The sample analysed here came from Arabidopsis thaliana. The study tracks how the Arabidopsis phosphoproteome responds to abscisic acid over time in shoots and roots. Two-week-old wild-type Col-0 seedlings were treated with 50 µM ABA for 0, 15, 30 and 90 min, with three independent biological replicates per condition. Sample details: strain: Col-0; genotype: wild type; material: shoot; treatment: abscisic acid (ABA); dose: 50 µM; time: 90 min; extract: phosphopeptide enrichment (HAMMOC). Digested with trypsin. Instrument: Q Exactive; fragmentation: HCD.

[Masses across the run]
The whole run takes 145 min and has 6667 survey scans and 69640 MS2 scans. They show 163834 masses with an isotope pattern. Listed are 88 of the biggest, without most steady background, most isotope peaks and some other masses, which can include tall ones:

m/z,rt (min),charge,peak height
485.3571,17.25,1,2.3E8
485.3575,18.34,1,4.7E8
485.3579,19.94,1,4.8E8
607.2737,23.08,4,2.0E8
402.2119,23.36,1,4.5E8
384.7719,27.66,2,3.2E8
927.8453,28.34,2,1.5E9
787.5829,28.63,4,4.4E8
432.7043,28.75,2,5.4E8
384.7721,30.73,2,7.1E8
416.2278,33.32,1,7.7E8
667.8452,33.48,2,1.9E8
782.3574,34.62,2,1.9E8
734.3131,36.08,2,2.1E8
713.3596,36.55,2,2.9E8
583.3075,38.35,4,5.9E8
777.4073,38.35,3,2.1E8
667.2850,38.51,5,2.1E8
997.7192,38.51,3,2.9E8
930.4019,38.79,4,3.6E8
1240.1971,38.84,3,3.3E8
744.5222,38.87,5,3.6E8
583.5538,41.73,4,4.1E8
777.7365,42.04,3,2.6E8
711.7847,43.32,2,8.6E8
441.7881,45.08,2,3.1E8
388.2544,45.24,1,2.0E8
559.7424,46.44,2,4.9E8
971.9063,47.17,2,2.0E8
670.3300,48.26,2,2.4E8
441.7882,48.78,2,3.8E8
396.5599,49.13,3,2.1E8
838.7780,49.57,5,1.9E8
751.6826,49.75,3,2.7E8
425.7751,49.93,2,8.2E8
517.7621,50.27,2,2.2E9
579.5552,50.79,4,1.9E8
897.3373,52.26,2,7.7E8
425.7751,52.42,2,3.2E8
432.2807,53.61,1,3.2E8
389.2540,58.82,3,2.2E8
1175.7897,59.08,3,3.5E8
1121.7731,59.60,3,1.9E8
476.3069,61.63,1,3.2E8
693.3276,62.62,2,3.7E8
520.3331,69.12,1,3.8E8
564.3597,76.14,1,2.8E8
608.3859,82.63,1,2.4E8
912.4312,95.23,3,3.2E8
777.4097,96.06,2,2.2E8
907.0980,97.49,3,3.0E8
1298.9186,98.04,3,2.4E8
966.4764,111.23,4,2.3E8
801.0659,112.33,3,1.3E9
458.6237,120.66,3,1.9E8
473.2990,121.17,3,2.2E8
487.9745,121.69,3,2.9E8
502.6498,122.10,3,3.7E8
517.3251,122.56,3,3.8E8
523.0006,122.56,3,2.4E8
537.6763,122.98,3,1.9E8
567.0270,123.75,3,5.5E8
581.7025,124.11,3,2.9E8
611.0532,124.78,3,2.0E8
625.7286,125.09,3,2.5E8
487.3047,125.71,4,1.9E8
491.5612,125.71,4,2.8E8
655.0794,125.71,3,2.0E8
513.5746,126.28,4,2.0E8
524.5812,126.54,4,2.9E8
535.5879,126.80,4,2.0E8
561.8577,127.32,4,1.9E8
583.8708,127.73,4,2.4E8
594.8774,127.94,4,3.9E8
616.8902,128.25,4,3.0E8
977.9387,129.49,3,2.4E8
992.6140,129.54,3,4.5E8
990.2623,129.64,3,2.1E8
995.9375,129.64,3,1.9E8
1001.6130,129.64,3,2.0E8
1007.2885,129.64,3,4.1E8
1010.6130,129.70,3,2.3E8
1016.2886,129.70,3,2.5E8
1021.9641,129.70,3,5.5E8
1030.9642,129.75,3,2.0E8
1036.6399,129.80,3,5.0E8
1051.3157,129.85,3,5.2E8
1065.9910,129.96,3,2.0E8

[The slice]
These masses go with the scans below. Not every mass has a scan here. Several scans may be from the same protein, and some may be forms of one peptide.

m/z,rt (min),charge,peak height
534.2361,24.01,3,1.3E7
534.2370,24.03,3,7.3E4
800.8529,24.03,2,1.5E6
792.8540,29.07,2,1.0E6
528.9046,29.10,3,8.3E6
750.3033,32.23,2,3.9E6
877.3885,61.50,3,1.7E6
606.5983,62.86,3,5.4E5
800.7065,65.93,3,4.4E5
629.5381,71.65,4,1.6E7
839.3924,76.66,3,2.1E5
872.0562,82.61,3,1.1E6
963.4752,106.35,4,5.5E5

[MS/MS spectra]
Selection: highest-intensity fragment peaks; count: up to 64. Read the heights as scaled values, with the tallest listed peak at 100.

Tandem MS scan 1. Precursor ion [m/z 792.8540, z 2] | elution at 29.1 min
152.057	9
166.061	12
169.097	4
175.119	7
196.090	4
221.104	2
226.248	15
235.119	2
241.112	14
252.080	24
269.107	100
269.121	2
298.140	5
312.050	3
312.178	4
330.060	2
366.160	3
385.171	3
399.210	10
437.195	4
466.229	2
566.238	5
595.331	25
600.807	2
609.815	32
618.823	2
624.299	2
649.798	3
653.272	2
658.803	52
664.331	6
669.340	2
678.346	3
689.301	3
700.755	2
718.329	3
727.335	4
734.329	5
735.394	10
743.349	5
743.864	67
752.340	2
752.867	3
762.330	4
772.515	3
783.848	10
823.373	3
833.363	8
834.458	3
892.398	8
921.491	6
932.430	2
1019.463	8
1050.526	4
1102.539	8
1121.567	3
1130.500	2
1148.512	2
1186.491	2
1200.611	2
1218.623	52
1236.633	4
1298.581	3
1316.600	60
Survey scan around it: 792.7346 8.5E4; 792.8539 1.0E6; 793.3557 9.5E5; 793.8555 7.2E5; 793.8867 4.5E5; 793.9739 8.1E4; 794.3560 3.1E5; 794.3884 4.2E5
Ranked matches:
1. MHPAESVAS[+79.9663]PVSHR (0.99)
Protein: SNF1-related protein kinase catalytic subunit alpha KIN10 (KIN10, Q38997)
Peak identities:
internal-PA 169.097
y1 175.119
internal-HP 235.119
a2 241.112
b2 269.107
internal-PAE 298.140
y2 312.178
b3 366.160
internal-PAES 385.171
y3 399.210
b4 437.195
b5 566.238
y5 595.331
y12-H3PO4++ 609.815
y12-H2O++ 649.798
b6 653.272
y12++ 658.803
y13-H3PO4++ 678.346
y13-H2O++ 718.329
y13++ 727.335
b7-H2O 734.329
y7-H3PO4 735.394
p-H3PO4++ 743.864
b7 752.340
y6 762.330
p-H2O++ 783.848
b8 823.373
y7 833.363
y8-H3PO4 834.458
b9-H3PO4 892.398
y9-H3PO4 921.491
y8 932.430
y9 1019.463
y10-H3PO4 1050.526
y11-H3PO4 1121.567
y10-H2O 1130.500
y10 1148.512
b11 1186.491
y12-H3PO4 1218.623
y12-H2O 1298.581
y12 1316.600

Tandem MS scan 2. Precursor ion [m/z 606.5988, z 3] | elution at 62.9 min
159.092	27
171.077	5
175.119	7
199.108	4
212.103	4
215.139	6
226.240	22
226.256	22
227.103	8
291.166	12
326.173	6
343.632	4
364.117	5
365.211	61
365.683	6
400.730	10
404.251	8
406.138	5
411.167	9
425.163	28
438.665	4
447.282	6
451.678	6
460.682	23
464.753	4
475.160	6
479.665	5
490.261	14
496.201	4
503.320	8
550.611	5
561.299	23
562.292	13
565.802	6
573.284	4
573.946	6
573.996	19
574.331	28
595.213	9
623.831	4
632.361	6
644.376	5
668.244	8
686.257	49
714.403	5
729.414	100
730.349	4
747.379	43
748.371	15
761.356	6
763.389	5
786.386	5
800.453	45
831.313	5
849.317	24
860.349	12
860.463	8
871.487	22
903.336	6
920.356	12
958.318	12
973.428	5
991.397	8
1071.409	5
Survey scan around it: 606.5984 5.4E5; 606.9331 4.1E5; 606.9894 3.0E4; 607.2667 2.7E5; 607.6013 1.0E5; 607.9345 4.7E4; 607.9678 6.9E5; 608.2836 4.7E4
Ranked matches:
1. TSC[+57.0215]GS[+79.9663]PNYAAPEVISGK (0.80)
2. T[+79.9663]SC[+57.0215]GSPNYAAPEVISGK (0.10)
3. TS[+79.9663]C[+57.0215]GSPNYAAPEVISGK (0.05)
Positional isomers that this scan does not fully resolve.
Protein: SNF1-related protein kinase catalytic subunit alpha KIN10 (KIN10, Q38997) (or a close relative)
Peak identities under the best match:
b2-H2O 171.077
internal-PE-CO 199.108
internal-PN 212.103
internal-PE 227.103
y3 291.166
internal-PEV 326.173
y7++ 365.211
y8++ 400.730
y4 404.251
b4 406.138
b5-H3PO4 475.160
y5 503.320
y6 632.361
b7-H3PO4 686.257
y7 729.414
y8 800.453
b8-H3PO4 849.317
y9 871.487
b9-H3PO4 920.356
b10-H3PO4 991.397

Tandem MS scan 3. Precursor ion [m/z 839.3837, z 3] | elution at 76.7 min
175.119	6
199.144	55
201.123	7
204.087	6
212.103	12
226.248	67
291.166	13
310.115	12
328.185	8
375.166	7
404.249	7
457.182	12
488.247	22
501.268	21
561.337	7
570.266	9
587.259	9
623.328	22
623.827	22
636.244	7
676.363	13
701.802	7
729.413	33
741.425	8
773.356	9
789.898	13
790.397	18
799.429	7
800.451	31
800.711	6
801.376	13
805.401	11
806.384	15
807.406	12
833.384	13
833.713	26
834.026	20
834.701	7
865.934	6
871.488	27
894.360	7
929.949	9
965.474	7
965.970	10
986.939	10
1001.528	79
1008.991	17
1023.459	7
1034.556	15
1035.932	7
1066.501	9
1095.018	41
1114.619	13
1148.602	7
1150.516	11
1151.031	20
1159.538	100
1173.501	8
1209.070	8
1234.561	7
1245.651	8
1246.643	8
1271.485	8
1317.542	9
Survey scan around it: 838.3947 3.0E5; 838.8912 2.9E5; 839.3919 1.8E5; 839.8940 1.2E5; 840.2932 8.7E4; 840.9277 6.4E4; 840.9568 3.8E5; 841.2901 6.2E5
Ranked matches:
1. DGHFLKTSC[+57.0215]GS[+79.9663]PNYAAPEVISGK selected as M+1 (0.70)
2. DGHFLKTS[+79.9663]C[+57.0215]GSPNYAAPEVISGK selected as M+1 (0.15)
3. DGHFLKT[+79.9663]SC[+57.0215]GSPNYAAPEVISGK selected as M+1 (0.10)
Positional isomers that this scan does not fully resolve.
Protein: SNF1-related protein kinase catalytic subunit alpha KIN10 (KIN10, Q38997) (or a close relative)
Peak identities under the best match:
y3 291.166
b3 310.115
internal-PNY 375.166
y4 404.249
b4 457.182
b5 570.266
y12++ 623.328
y12++ iso1 623.827
y7 729.413
y8 800.451
y22+++ 800.711
p-H3PO4+++ 806.384
y9 871.488
y10 1034.556
y11 1148.602
y12 1245.651

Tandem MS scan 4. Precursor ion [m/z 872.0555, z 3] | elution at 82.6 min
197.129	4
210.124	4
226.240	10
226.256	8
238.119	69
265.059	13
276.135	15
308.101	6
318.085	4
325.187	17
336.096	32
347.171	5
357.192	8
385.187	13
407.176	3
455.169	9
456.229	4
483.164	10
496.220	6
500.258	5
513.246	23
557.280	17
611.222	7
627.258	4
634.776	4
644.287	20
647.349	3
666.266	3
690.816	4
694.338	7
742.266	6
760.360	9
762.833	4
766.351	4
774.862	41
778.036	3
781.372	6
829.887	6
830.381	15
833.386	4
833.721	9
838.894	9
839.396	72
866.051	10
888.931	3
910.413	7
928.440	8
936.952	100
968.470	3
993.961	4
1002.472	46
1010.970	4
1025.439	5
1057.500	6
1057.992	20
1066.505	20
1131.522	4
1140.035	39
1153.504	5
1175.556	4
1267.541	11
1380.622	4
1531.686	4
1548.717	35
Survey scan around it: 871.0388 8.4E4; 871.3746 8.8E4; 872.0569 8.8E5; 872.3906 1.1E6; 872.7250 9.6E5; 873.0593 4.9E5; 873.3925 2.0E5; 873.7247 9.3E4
Ranked matches:
1. S[+79.9663]PAFQMPVQPALNQDESHGPNNR (0.99)
Protein: KRR-R motif-containing protein 1 (AT9943_LOCUS18663, A0A7G2F802)
Peak identities:
internal-PV 197.129
b3-H3PO4 238.119
b2 265.059
internal-FQ 276.135
a3 308.101
b3-H2O 318.085
internal-PVQ 325.187
b3 336.096
internal-AFQ 347.171
b4-H3PO4 385.187
internal-FQM 407.176
a4 455.169
internal-QMPV 456.229
b4 483.164
y4 500.258
b5-H3PO4 513.246
y5 557.280
b5 611.222
b6-H3PO4 644.287
y12++ 690.816
y6 694.338
b6 742.266
y20+++ 760.360
y14-NH3++ 766.351
y14++ 774.862
y7 781.372
y15-H2O++ 829.887
y15-NH3++ 830.381
y15++ 838.894
p-H3PO4+++ 839.396
p-H2O+++ 866.051
y8 910.413
y17-NH3++ 928.440
y17++ 936.952
b9-H3PO4 968.470
y18-NH3++ 993.961
y18++ 1002.472
y9 1025.439
b20-H3PO4++ 1057.500
y19-NH3++ 1057.992
y19++ 1066.505
y20-NH3++ 1131.522
y20++ 1140.035
y10 1153.504
y21++ 1175.556
y11 1267.541
y12 1380.622
y14-NH3 1531.686
y14 1548.717

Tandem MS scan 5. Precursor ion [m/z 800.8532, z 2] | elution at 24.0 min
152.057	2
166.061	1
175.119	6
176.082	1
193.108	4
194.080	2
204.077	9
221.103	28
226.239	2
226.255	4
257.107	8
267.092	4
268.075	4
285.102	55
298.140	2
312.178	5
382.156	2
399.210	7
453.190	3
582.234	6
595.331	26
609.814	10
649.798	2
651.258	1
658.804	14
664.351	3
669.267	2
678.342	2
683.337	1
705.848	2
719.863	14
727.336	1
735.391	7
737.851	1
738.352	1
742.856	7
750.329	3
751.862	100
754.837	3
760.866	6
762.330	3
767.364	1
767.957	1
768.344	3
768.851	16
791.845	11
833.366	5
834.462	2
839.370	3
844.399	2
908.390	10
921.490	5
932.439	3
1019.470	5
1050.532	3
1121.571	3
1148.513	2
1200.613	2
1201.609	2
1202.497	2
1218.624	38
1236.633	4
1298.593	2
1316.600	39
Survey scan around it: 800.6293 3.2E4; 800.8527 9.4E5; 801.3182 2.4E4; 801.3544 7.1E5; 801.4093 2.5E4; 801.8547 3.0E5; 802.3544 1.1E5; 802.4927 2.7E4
Relative to scan 1, the neutral mass is about 16.00 Da heavier. Shared peaks include scan 1's y6, y7, y8, y9, y10, y12, y12++ and y13++. Moved by the same mass: that scan's b2 to 285.102, b3 to 382.156, b4 to 453.190, b5 to 582.234, b6 to 669.267.
Ranked matches:
1. M[+15.9949]HPAESVAS[+79.9663]PVSHR (0.99)
Protein: SNF1-related protein kinase catalytic subunit alpha KIN10 (KIN10, Q38997)
Peak identities:
y1 175.119
b2-CH4SO 221.103
a2 257.107
b2-H2O 267.092
b2 285.102
internal-PAE 298.140
y2 312.178
b3 382.156
y3 399.210
b4 453.190
b5 582.234
y5 595.331
y12-H3PO4++ 609.814
y12-H2O++ 649.798
b6-H2O 651.258
y12++ 658.804
y6-H3PO4 664.351
b6 669.267
y13-H3PO4++ 678.342
y13++ 727.336
y7-H3PO4 735.391
b7-H2O 750.329
p-H3PO4++ 751.862
y6 762.330
p-CH4SO++ 768.851
p-H2O++ 791.845
y7 833.366
y8-H3PO4 834.462
b8 839.370
b9-H3PO4 908.390
y9-H3PO4 921.490
y8 932.439
y9 1019.470
y10-H3PO4 1050.532
y11-H3PO4 1121.571
y10 1148.513
b11 1202.497
y12-H3PO4 1218.624
y12-H2O 1298.593
y12 1316.600

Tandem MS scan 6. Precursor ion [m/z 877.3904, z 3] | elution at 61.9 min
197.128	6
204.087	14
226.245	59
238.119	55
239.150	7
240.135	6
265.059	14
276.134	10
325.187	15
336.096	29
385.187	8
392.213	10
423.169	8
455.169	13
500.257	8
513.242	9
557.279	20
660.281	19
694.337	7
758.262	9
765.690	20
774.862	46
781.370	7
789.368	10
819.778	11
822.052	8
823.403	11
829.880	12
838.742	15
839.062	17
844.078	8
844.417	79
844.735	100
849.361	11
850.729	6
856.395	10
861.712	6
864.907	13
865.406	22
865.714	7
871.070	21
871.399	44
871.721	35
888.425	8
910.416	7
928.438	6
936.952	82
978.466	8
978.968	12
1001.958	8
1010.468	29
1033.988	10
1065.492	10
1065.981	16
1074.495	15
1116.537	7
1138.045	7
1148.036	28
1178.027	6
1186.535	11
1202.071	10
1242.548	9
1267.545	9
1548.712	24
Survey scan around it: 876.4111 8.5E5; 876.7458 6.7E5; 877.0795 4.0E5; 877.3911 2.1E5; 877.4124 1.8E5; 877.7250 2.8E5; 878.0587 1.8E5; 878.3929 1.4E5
Compared with scan 4, this peptide measures about 16.00 Da heavier. Shared peaks include that scan's y5, y6, y7, y8, y11, y14, y14++ and y17++. Shifted by that mass, divided by the ion's charge: that scan's b6 to 758.262, y18++ to 1010.468, y19++ to 1074.495, y20++ to 1148.036, y20+++ to 765.690.
Ranked matches:
1. S[+79.9663]PAFQM[+15.9949]PVQPALNQDESHGPNNR (0.99)
Protein: KRR-R motif-containing protein 1 (AT9943_LOCUS18663, A0A7G2F802)
Peak identities:
internal-PV 197.128
b3-H3PO4 238.119
b2 265.059
internal-FQ 276.134
internal-PVQ 325.187
b3 336.096
b4-H3PO4 385.187
internal-FQM[+15.9949] 423.169
y4 500.257
b5-H3PO4 513.242
y5 557.279
b6-H3PO4 660.281
y6 694.337
b6 758.262
y20+++ 765.690
y14++ 774.862
y7 781.370
y21+++ 789.368
y15-H2O++ 829.880
p-H3PO4+++ 844.735
b8-H3PO4 856.395
p-NH3+++ 871.721
y16++ 888.425
y8 910.416
y17-NH3++ 928.438
y17++ 936.952
y18-CH4SO++ 978.466
y18-CH4SO++ iso1 978.968
y18-NH3++ 1001.958
y18++ 1010.468
b20-H3PO4++ 1065.492
y19-NH3++ 1065.981
y19++ 1074.495
y20++ 1148.036
b11-CH4SO 1186.535
y11 1267.545
y14 1548.712

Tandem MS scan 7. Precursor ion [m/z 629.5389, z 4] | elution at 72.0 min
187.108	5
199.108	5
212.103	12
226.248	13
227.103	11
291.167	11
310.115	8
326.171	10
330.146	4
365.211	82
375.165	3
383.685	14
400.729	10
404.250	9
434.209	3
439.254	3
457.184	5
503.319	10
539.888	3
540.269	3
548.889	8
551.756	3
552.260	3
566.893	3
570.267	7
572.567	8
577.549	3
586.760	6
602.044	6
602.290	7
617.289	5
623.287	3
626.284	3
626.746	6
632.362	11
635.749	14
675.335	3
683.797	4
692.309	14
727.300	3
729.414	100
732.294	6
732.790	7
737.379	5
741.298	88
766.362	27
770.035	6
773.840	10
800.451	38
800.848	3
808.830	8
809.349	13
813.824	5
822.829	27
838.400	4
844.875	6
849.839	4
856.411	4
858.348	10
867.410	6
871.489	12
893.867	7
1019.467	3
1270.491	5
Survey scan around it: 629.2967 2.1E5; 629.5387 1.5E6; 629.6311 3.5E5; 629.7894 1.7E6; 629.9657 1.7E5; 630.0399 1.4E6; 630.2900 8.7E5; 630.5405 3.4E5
Ranked matches:
1. DGHFLKTSC[+57.0215]GS[+79.9663]PNYAAPEVISGK (0.50)
2. DGHFLKTS[+79.9663]C[+57.0215]GSPNYAAPEVISGK (0.35)
3. DGHFLKT[+79.9663]SC[+57.0215]GSPNYAAPEVISGK (0.15)
Positional isomers that this scan does not fully resolve.
Protein: SNF1-related protein kinase catalytic subunit alpha KIN10 (KIN10, Q38997) (or a close relative)
Peak identities under the best match:
y2-NH3 187.108
internal-PE-CO 199.108
internal-PN 212.103
internal-PE 227.103
y3 291.167
b3 310.115
internal-PEV 326.171
y7++ 365.211
internal-PNY 375.165
y8++ 400.729
y4 404.250
internal-PEVI 439.254
b4 457.184
y5 503.319
b14+++ 548.889
y20++++ 552.260
b5 570.267
b15+++ 572.567
b11-H3PO4++ 586.760
b11-H2O++ 626.746
y6 632.362
b11++ 635.749
b13-H3PO4++ 692.309
y7 729.414
b13-H2O++ 732.294
b13-NH3++ 732.790
b13++ 741.298
y15-H3PO4++ 766.362
b14-H3PO4++ 773.840
y8 800.451
b14-H2O++ 813.824
b14++ 822.829
b16-H3PO4++ 844.875
b15-NH3++ 849.839
b15++ 858.348
y9 871.489
b16++ 893.867
b11 1270.491

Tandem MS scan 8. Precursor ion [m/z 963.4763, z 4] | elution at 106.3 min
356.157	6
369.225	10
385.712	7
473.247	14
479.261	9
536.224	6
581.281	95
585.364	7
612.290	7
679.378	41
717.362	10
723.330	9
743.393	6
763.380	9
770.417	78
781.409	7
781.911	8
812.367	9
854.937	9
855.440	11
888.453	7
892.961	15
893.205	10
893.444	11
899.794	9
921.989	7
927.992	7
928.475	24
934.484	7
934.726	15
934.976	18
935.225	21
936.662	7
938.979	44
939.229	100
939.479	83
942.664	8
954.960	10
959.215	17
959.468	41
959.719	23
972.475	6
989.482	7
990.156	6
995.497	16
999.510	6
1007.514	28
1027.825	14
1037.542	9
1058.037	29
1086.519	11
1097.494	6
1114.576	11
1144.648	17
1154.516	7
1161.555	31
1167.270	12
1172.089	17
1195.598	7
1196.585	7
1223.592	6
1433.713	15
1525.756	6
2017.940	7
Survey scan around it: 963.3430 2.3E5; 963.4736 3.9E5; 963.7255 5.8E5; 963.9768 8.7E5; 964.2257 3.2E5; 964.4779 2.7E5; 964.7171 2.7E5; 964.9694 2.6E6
Ranked matches:
1. NAS[+79.9663]TSSLKDLGPSGLDLTSAFFKPIHNSDPSLPSNR (0.30)
2. NASTSS[+79.9663]LKDLGPSGLDLTSAFFKPIHNSDPSLPSNR (0.25)
3. NASTS[+79.9663]SLKDLGPSGLDLTSAFFKPIHNSDPSLPSNR (0.25)
4. NAST[+79.9663]SSLKDLGPSGLDLTSAFFKPIHNSDPSLPSNR (0.15)
Positional isomers that this scan does not fully resolve.
Protein: L-lactate dehydrogenase (Q8LBD5)
Peak identities under the best match:
b4-H3PO4 356.157
y7++ 385.712
y4 473.247
y11++ 612.290
y13++ 717.362
y20+++ 743.393
b16-H3PO4++ 763.380
y7 770.417
y14++ 781.409
y14++ iso1 781.911
b16++ 812.367
y15++ 854.937
y15++ iso1 855.440
y25+++ 899.794
y16++ 928.475
p-H3PO4++++ 938.979
p-H3PO4++++ iso1 939.229
p-H3PO4++++ iso2 939.479
p-NH3++++ 959.215
p-NH3++++ iso1 959.468
p-NH3++++ iso2 959.719
y9 972.475
b28+++ 989.482
b10-H3PO4 999.510
y18++ 1007.514
b29+++ 1027.825
y29+++ 1037.542
y19++ 1058.037
y10 1086.519
b10 1097.494
y20++ 1114.576
b11 1154.516
y21++ 1172.089
y13 1433.713
b16-H3PO4 1525.756

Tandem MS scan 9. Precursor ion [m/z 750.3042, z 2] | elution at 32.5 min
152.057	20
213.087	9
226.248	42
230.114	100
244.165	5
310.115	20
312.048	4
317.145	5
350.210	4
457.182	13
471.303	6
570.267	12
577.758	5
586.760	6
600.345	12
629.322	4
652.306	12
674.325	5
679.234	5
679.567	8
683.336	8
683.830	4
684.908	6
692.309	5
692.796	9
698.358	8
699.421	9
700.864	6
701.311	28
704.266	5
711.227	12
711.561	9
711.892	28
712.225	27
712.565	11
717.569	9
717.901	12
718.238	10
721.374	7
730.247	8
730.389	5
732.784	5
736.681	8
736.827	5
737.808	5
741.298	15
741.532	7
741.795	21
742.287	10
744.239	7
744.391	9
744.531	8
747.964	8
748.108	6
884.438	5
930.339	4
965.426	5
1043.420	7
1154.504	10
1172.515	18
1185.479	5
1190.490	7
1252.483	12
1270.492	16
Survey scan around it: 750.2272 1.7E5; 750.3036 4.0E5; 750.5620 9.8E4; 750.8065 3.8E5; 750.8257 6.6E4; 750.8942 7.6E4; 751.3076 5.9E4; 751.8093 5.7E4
Ranked matches:
1. DGHFLKTS[+79.9663]C[+57.0215]GSPN (0.55)
2. DGHFLKT[+79.9663]SC[+57.0215]GSPN (0.30)
3. DGHFLKTSC[+57.0215]GS[+79.9663]PN (0.15)
Positional isomers that this scan does not fully resolve.
Protein: SNF1-related protein kinase catalytic subunit alpha KIN10 (KIN10, Q38997) (or a close relative)
Peak identities under the best match:
y2-NH3 213.087
y2 230.114
b3 310.115
y3 317.145
b4 457.182
b5 570.267
b11-H3PO4++ 586.760
y12++ 692.796
b6 698.358
p-H3PO4++ 701.311
y7-H3PO4 704.266
p-H2O++ 741.298
p-NH3++ 741.795
y8 930.339
y9 1043.420
b11-H3PO4 1172.515
y10 1190.490
b11-H2O 1252.483
b11 1270.492

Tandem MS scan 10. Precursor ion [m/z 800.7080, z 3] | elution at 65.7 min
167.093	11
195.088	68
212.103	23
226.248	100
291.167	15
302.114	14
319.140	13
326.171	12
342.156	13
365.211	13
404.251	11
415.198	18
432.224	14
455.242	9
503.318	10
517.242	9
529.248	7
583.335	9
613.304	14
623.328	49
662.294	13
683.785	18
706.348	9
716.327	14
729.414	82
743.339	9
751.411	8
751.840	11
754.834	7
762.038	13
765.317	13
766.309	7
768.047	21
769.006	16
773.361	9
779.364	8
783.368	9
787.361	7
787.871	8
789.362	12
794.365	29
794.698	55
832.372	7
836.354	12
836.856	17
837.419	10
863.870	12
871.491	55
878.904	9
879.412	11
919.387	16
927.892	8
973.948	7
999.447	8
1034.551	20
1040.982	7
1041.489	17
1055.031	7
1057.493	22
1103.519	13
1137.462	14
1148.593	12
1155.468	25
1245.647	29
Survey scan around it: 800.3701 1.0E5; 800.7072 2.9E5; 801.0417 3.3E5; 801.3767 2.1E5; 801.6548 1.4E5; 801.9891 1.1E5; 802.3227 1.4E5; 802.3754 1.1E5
Ranked matches:
1. GHFLKTS[+79.9663]C[+57.0215]GSPNYAAPEVISGK (0.55)
2. GHFLKT[+79.9663]SC[+57.0215]GSPNYAAPEVISGK (0.35)
3. GHFLKTSC[+57.0215]GS[+79.9663]PNYAAPEVISGK (0.05)
Positional isomers that this scan does not fully resolve.
Protein: SNF1-related protein kinase catalytic subunit alpha KIN10 (KIN10, Q38997) (or a close relative)
Peak identities under the best match:
a2 167.093
b2 195.088
internal-PN 212.103
y3 291.167
internal-PEV 326.171
b3 342.156
y7++ 365.211
y4 404.251
b4 455.242
y5 503.318
internal-PNYAA 517.242
b10-H3PO4++ 529.248
b5 583.335
y12++ 623.328
b12++ 683.785
b13-H3PO4++ 716.327
y7 729.414
b14-H3PO4++ 751.840
b13++ 765.317
p-H3PO4+++ 768.047
b15-H3PO4++ 787.361
p-H2O+++ 794.698
b15++ 836.354
b15++ iso1 836.856
y9 871.491
y10 1034.551
b10-H3PO4 1057.493
y20++ 1103.519
b10-H2O 1137.462
y11 1148.593
b10 1155.468
y12 1245.647

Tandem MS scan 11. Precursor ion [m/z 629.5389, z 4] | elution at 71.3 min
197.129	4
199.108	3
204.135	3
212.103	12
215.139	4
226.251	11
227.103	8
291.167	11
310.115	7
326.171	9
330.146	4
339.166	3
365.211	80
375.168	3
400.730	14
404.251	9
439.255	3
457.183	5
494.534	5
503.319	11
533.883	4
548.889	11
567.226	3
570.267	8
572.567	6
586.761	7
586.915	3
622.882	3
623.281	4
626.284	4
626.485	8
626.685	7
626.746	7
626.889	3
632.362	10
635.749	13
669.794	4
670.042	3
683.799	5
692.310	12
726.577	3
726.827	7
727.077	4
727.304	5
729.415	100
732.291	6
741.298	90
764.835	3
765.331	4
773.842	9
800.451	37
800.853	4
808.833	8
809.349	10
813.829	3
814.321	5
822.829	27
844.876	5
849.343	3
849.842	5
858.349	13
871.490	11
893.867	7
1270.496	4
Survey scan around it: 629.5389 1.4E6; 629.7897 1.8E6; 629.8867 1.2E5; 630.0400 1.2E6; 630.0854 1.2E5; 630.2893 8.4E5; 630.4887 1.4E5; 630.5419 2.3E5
Ranked matches:
1. DGHFLKTS[+79.9663]C[+57.0215]GSPNYAAPEVISGK (0.40)
2. DGHFLKTSC[+57.0215]GS[+79.9663]PNYAAPEVISGK (0.35)
3. DGHFLKT[+79.9663]SC[+57.0215]GSPNYAAPEVISGK (0.20)
Positional isomers that this scan does not fully resolve.
Protein: SNF1-related protein kinase catalytic subunit alpha KIN10 (KIN10, Q38997) (or a close relative)
Peak identities under the best match:
internal-PE-CO 199.108
y2 204.135
internal-PN 212.103
internal-PE 227.103
y3 291.167
b3 310.115
internal-PEV 326.171
y7++ 365.211
internal-PNY 375.168
y8++ 400.730
y4 404.251
internal-PEVI 439.255
b4 457.183
b13+++ 494.534
y5 503.319
b14+++ 548.889
b5 570.267
b15+++ 572.567
b11-H3PO4++ 586.761
b11-H2O++ 626.746
y6 632.362
b11++ 635.749
b13-H3PO4++ 692.310
y7 729.415
b13-H2O++ 732.291
b13++ 741.298
b14-H3PO4++ 773.842
y8 800.451
b14-H2O++ 813.829
b14-NH3++ 814.321
b14++ 822.829
b16-H3PO4++ 844.876
b15-H2O++ 849.343
b15-NH3++ 849.842
b15++ 858.349
y9 871.490
b16++ 893.867
b11 1270.496

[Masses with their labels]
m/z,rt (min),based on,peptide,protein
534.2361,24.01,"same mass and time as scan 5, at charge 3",M[+15.9949]HPAESVAS[+79.9663]PVSHR,KIN10
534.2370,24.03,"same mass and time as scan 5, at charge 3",M[+15.9949]HPAESVAS[+79.9663]PVSHR,KIN10
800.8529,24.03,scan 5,M[+15.9949]HPAESVAS[+79.9663]PVSHR,KIN10
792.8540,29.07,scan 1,MHPAESVAS[+79.9663]PVSHR,KIN10
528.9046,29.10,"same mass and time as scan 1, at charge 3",MHPAESVAS[+79.9663]PVSHR,KIN10
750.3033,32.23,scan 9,DGHFLKTS[+79.9663]C[+57.0215]GSPN (site uncertain),KIN10 (or a close relative)
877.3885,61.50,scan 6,S[+79.9663]PAFQM[+15.9949]PVQPALNQDESHGPNNR,KRR-R motif-containing protein 1 (A0A7G2F802)
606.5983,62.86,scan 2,TSC[+57.0215]GS[+79.9663]PNYAAPEVISGK (site uncertain),KIN10 (or a close relative)
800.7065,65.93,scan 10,GHFLKTS[+79.9663]C[+57.0215]GSPNYAAPEVISGK (site uncertain),KIN10 (or a close relative)
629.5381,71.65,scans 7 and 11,DGHFLKTSC[+57.0215]GS[+79.9663]PNYAAPEVISGK (site uncertain),KIN10 (or a close relative)
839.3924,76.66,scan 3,DGHFLKTSC[+57.0215]GS[+79.9663]PNYAAPEVISGK selected as M+1 (site uncertain),KIN10 (or a close relative)
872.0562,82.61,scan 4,S[+79.9663]PAFQMPVQPALNQDESHGPNNR,KRR-R motif-containing protein 1 (A0A7G2F802)
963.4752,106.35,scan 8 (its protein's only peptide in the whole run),NAS[+79.9663]TSSLKDLGPSGLDLTSAFFKPIHNSDPSLPSNR (site uncertain),L-lactate dehydrogenase (Q8LBD5) (rests on one peptide)

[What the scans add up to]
- Scans 1, 2, 3, 5, 7, 9, 10 and 11: 5 peptides of SNF1-related protein kinase catalytic subunit alpha KIN10 (KIN10, Q38997). These scans cover residues 169-191 and 356-369 of its 512 residues. 4 of the peptides could also come from a close relative.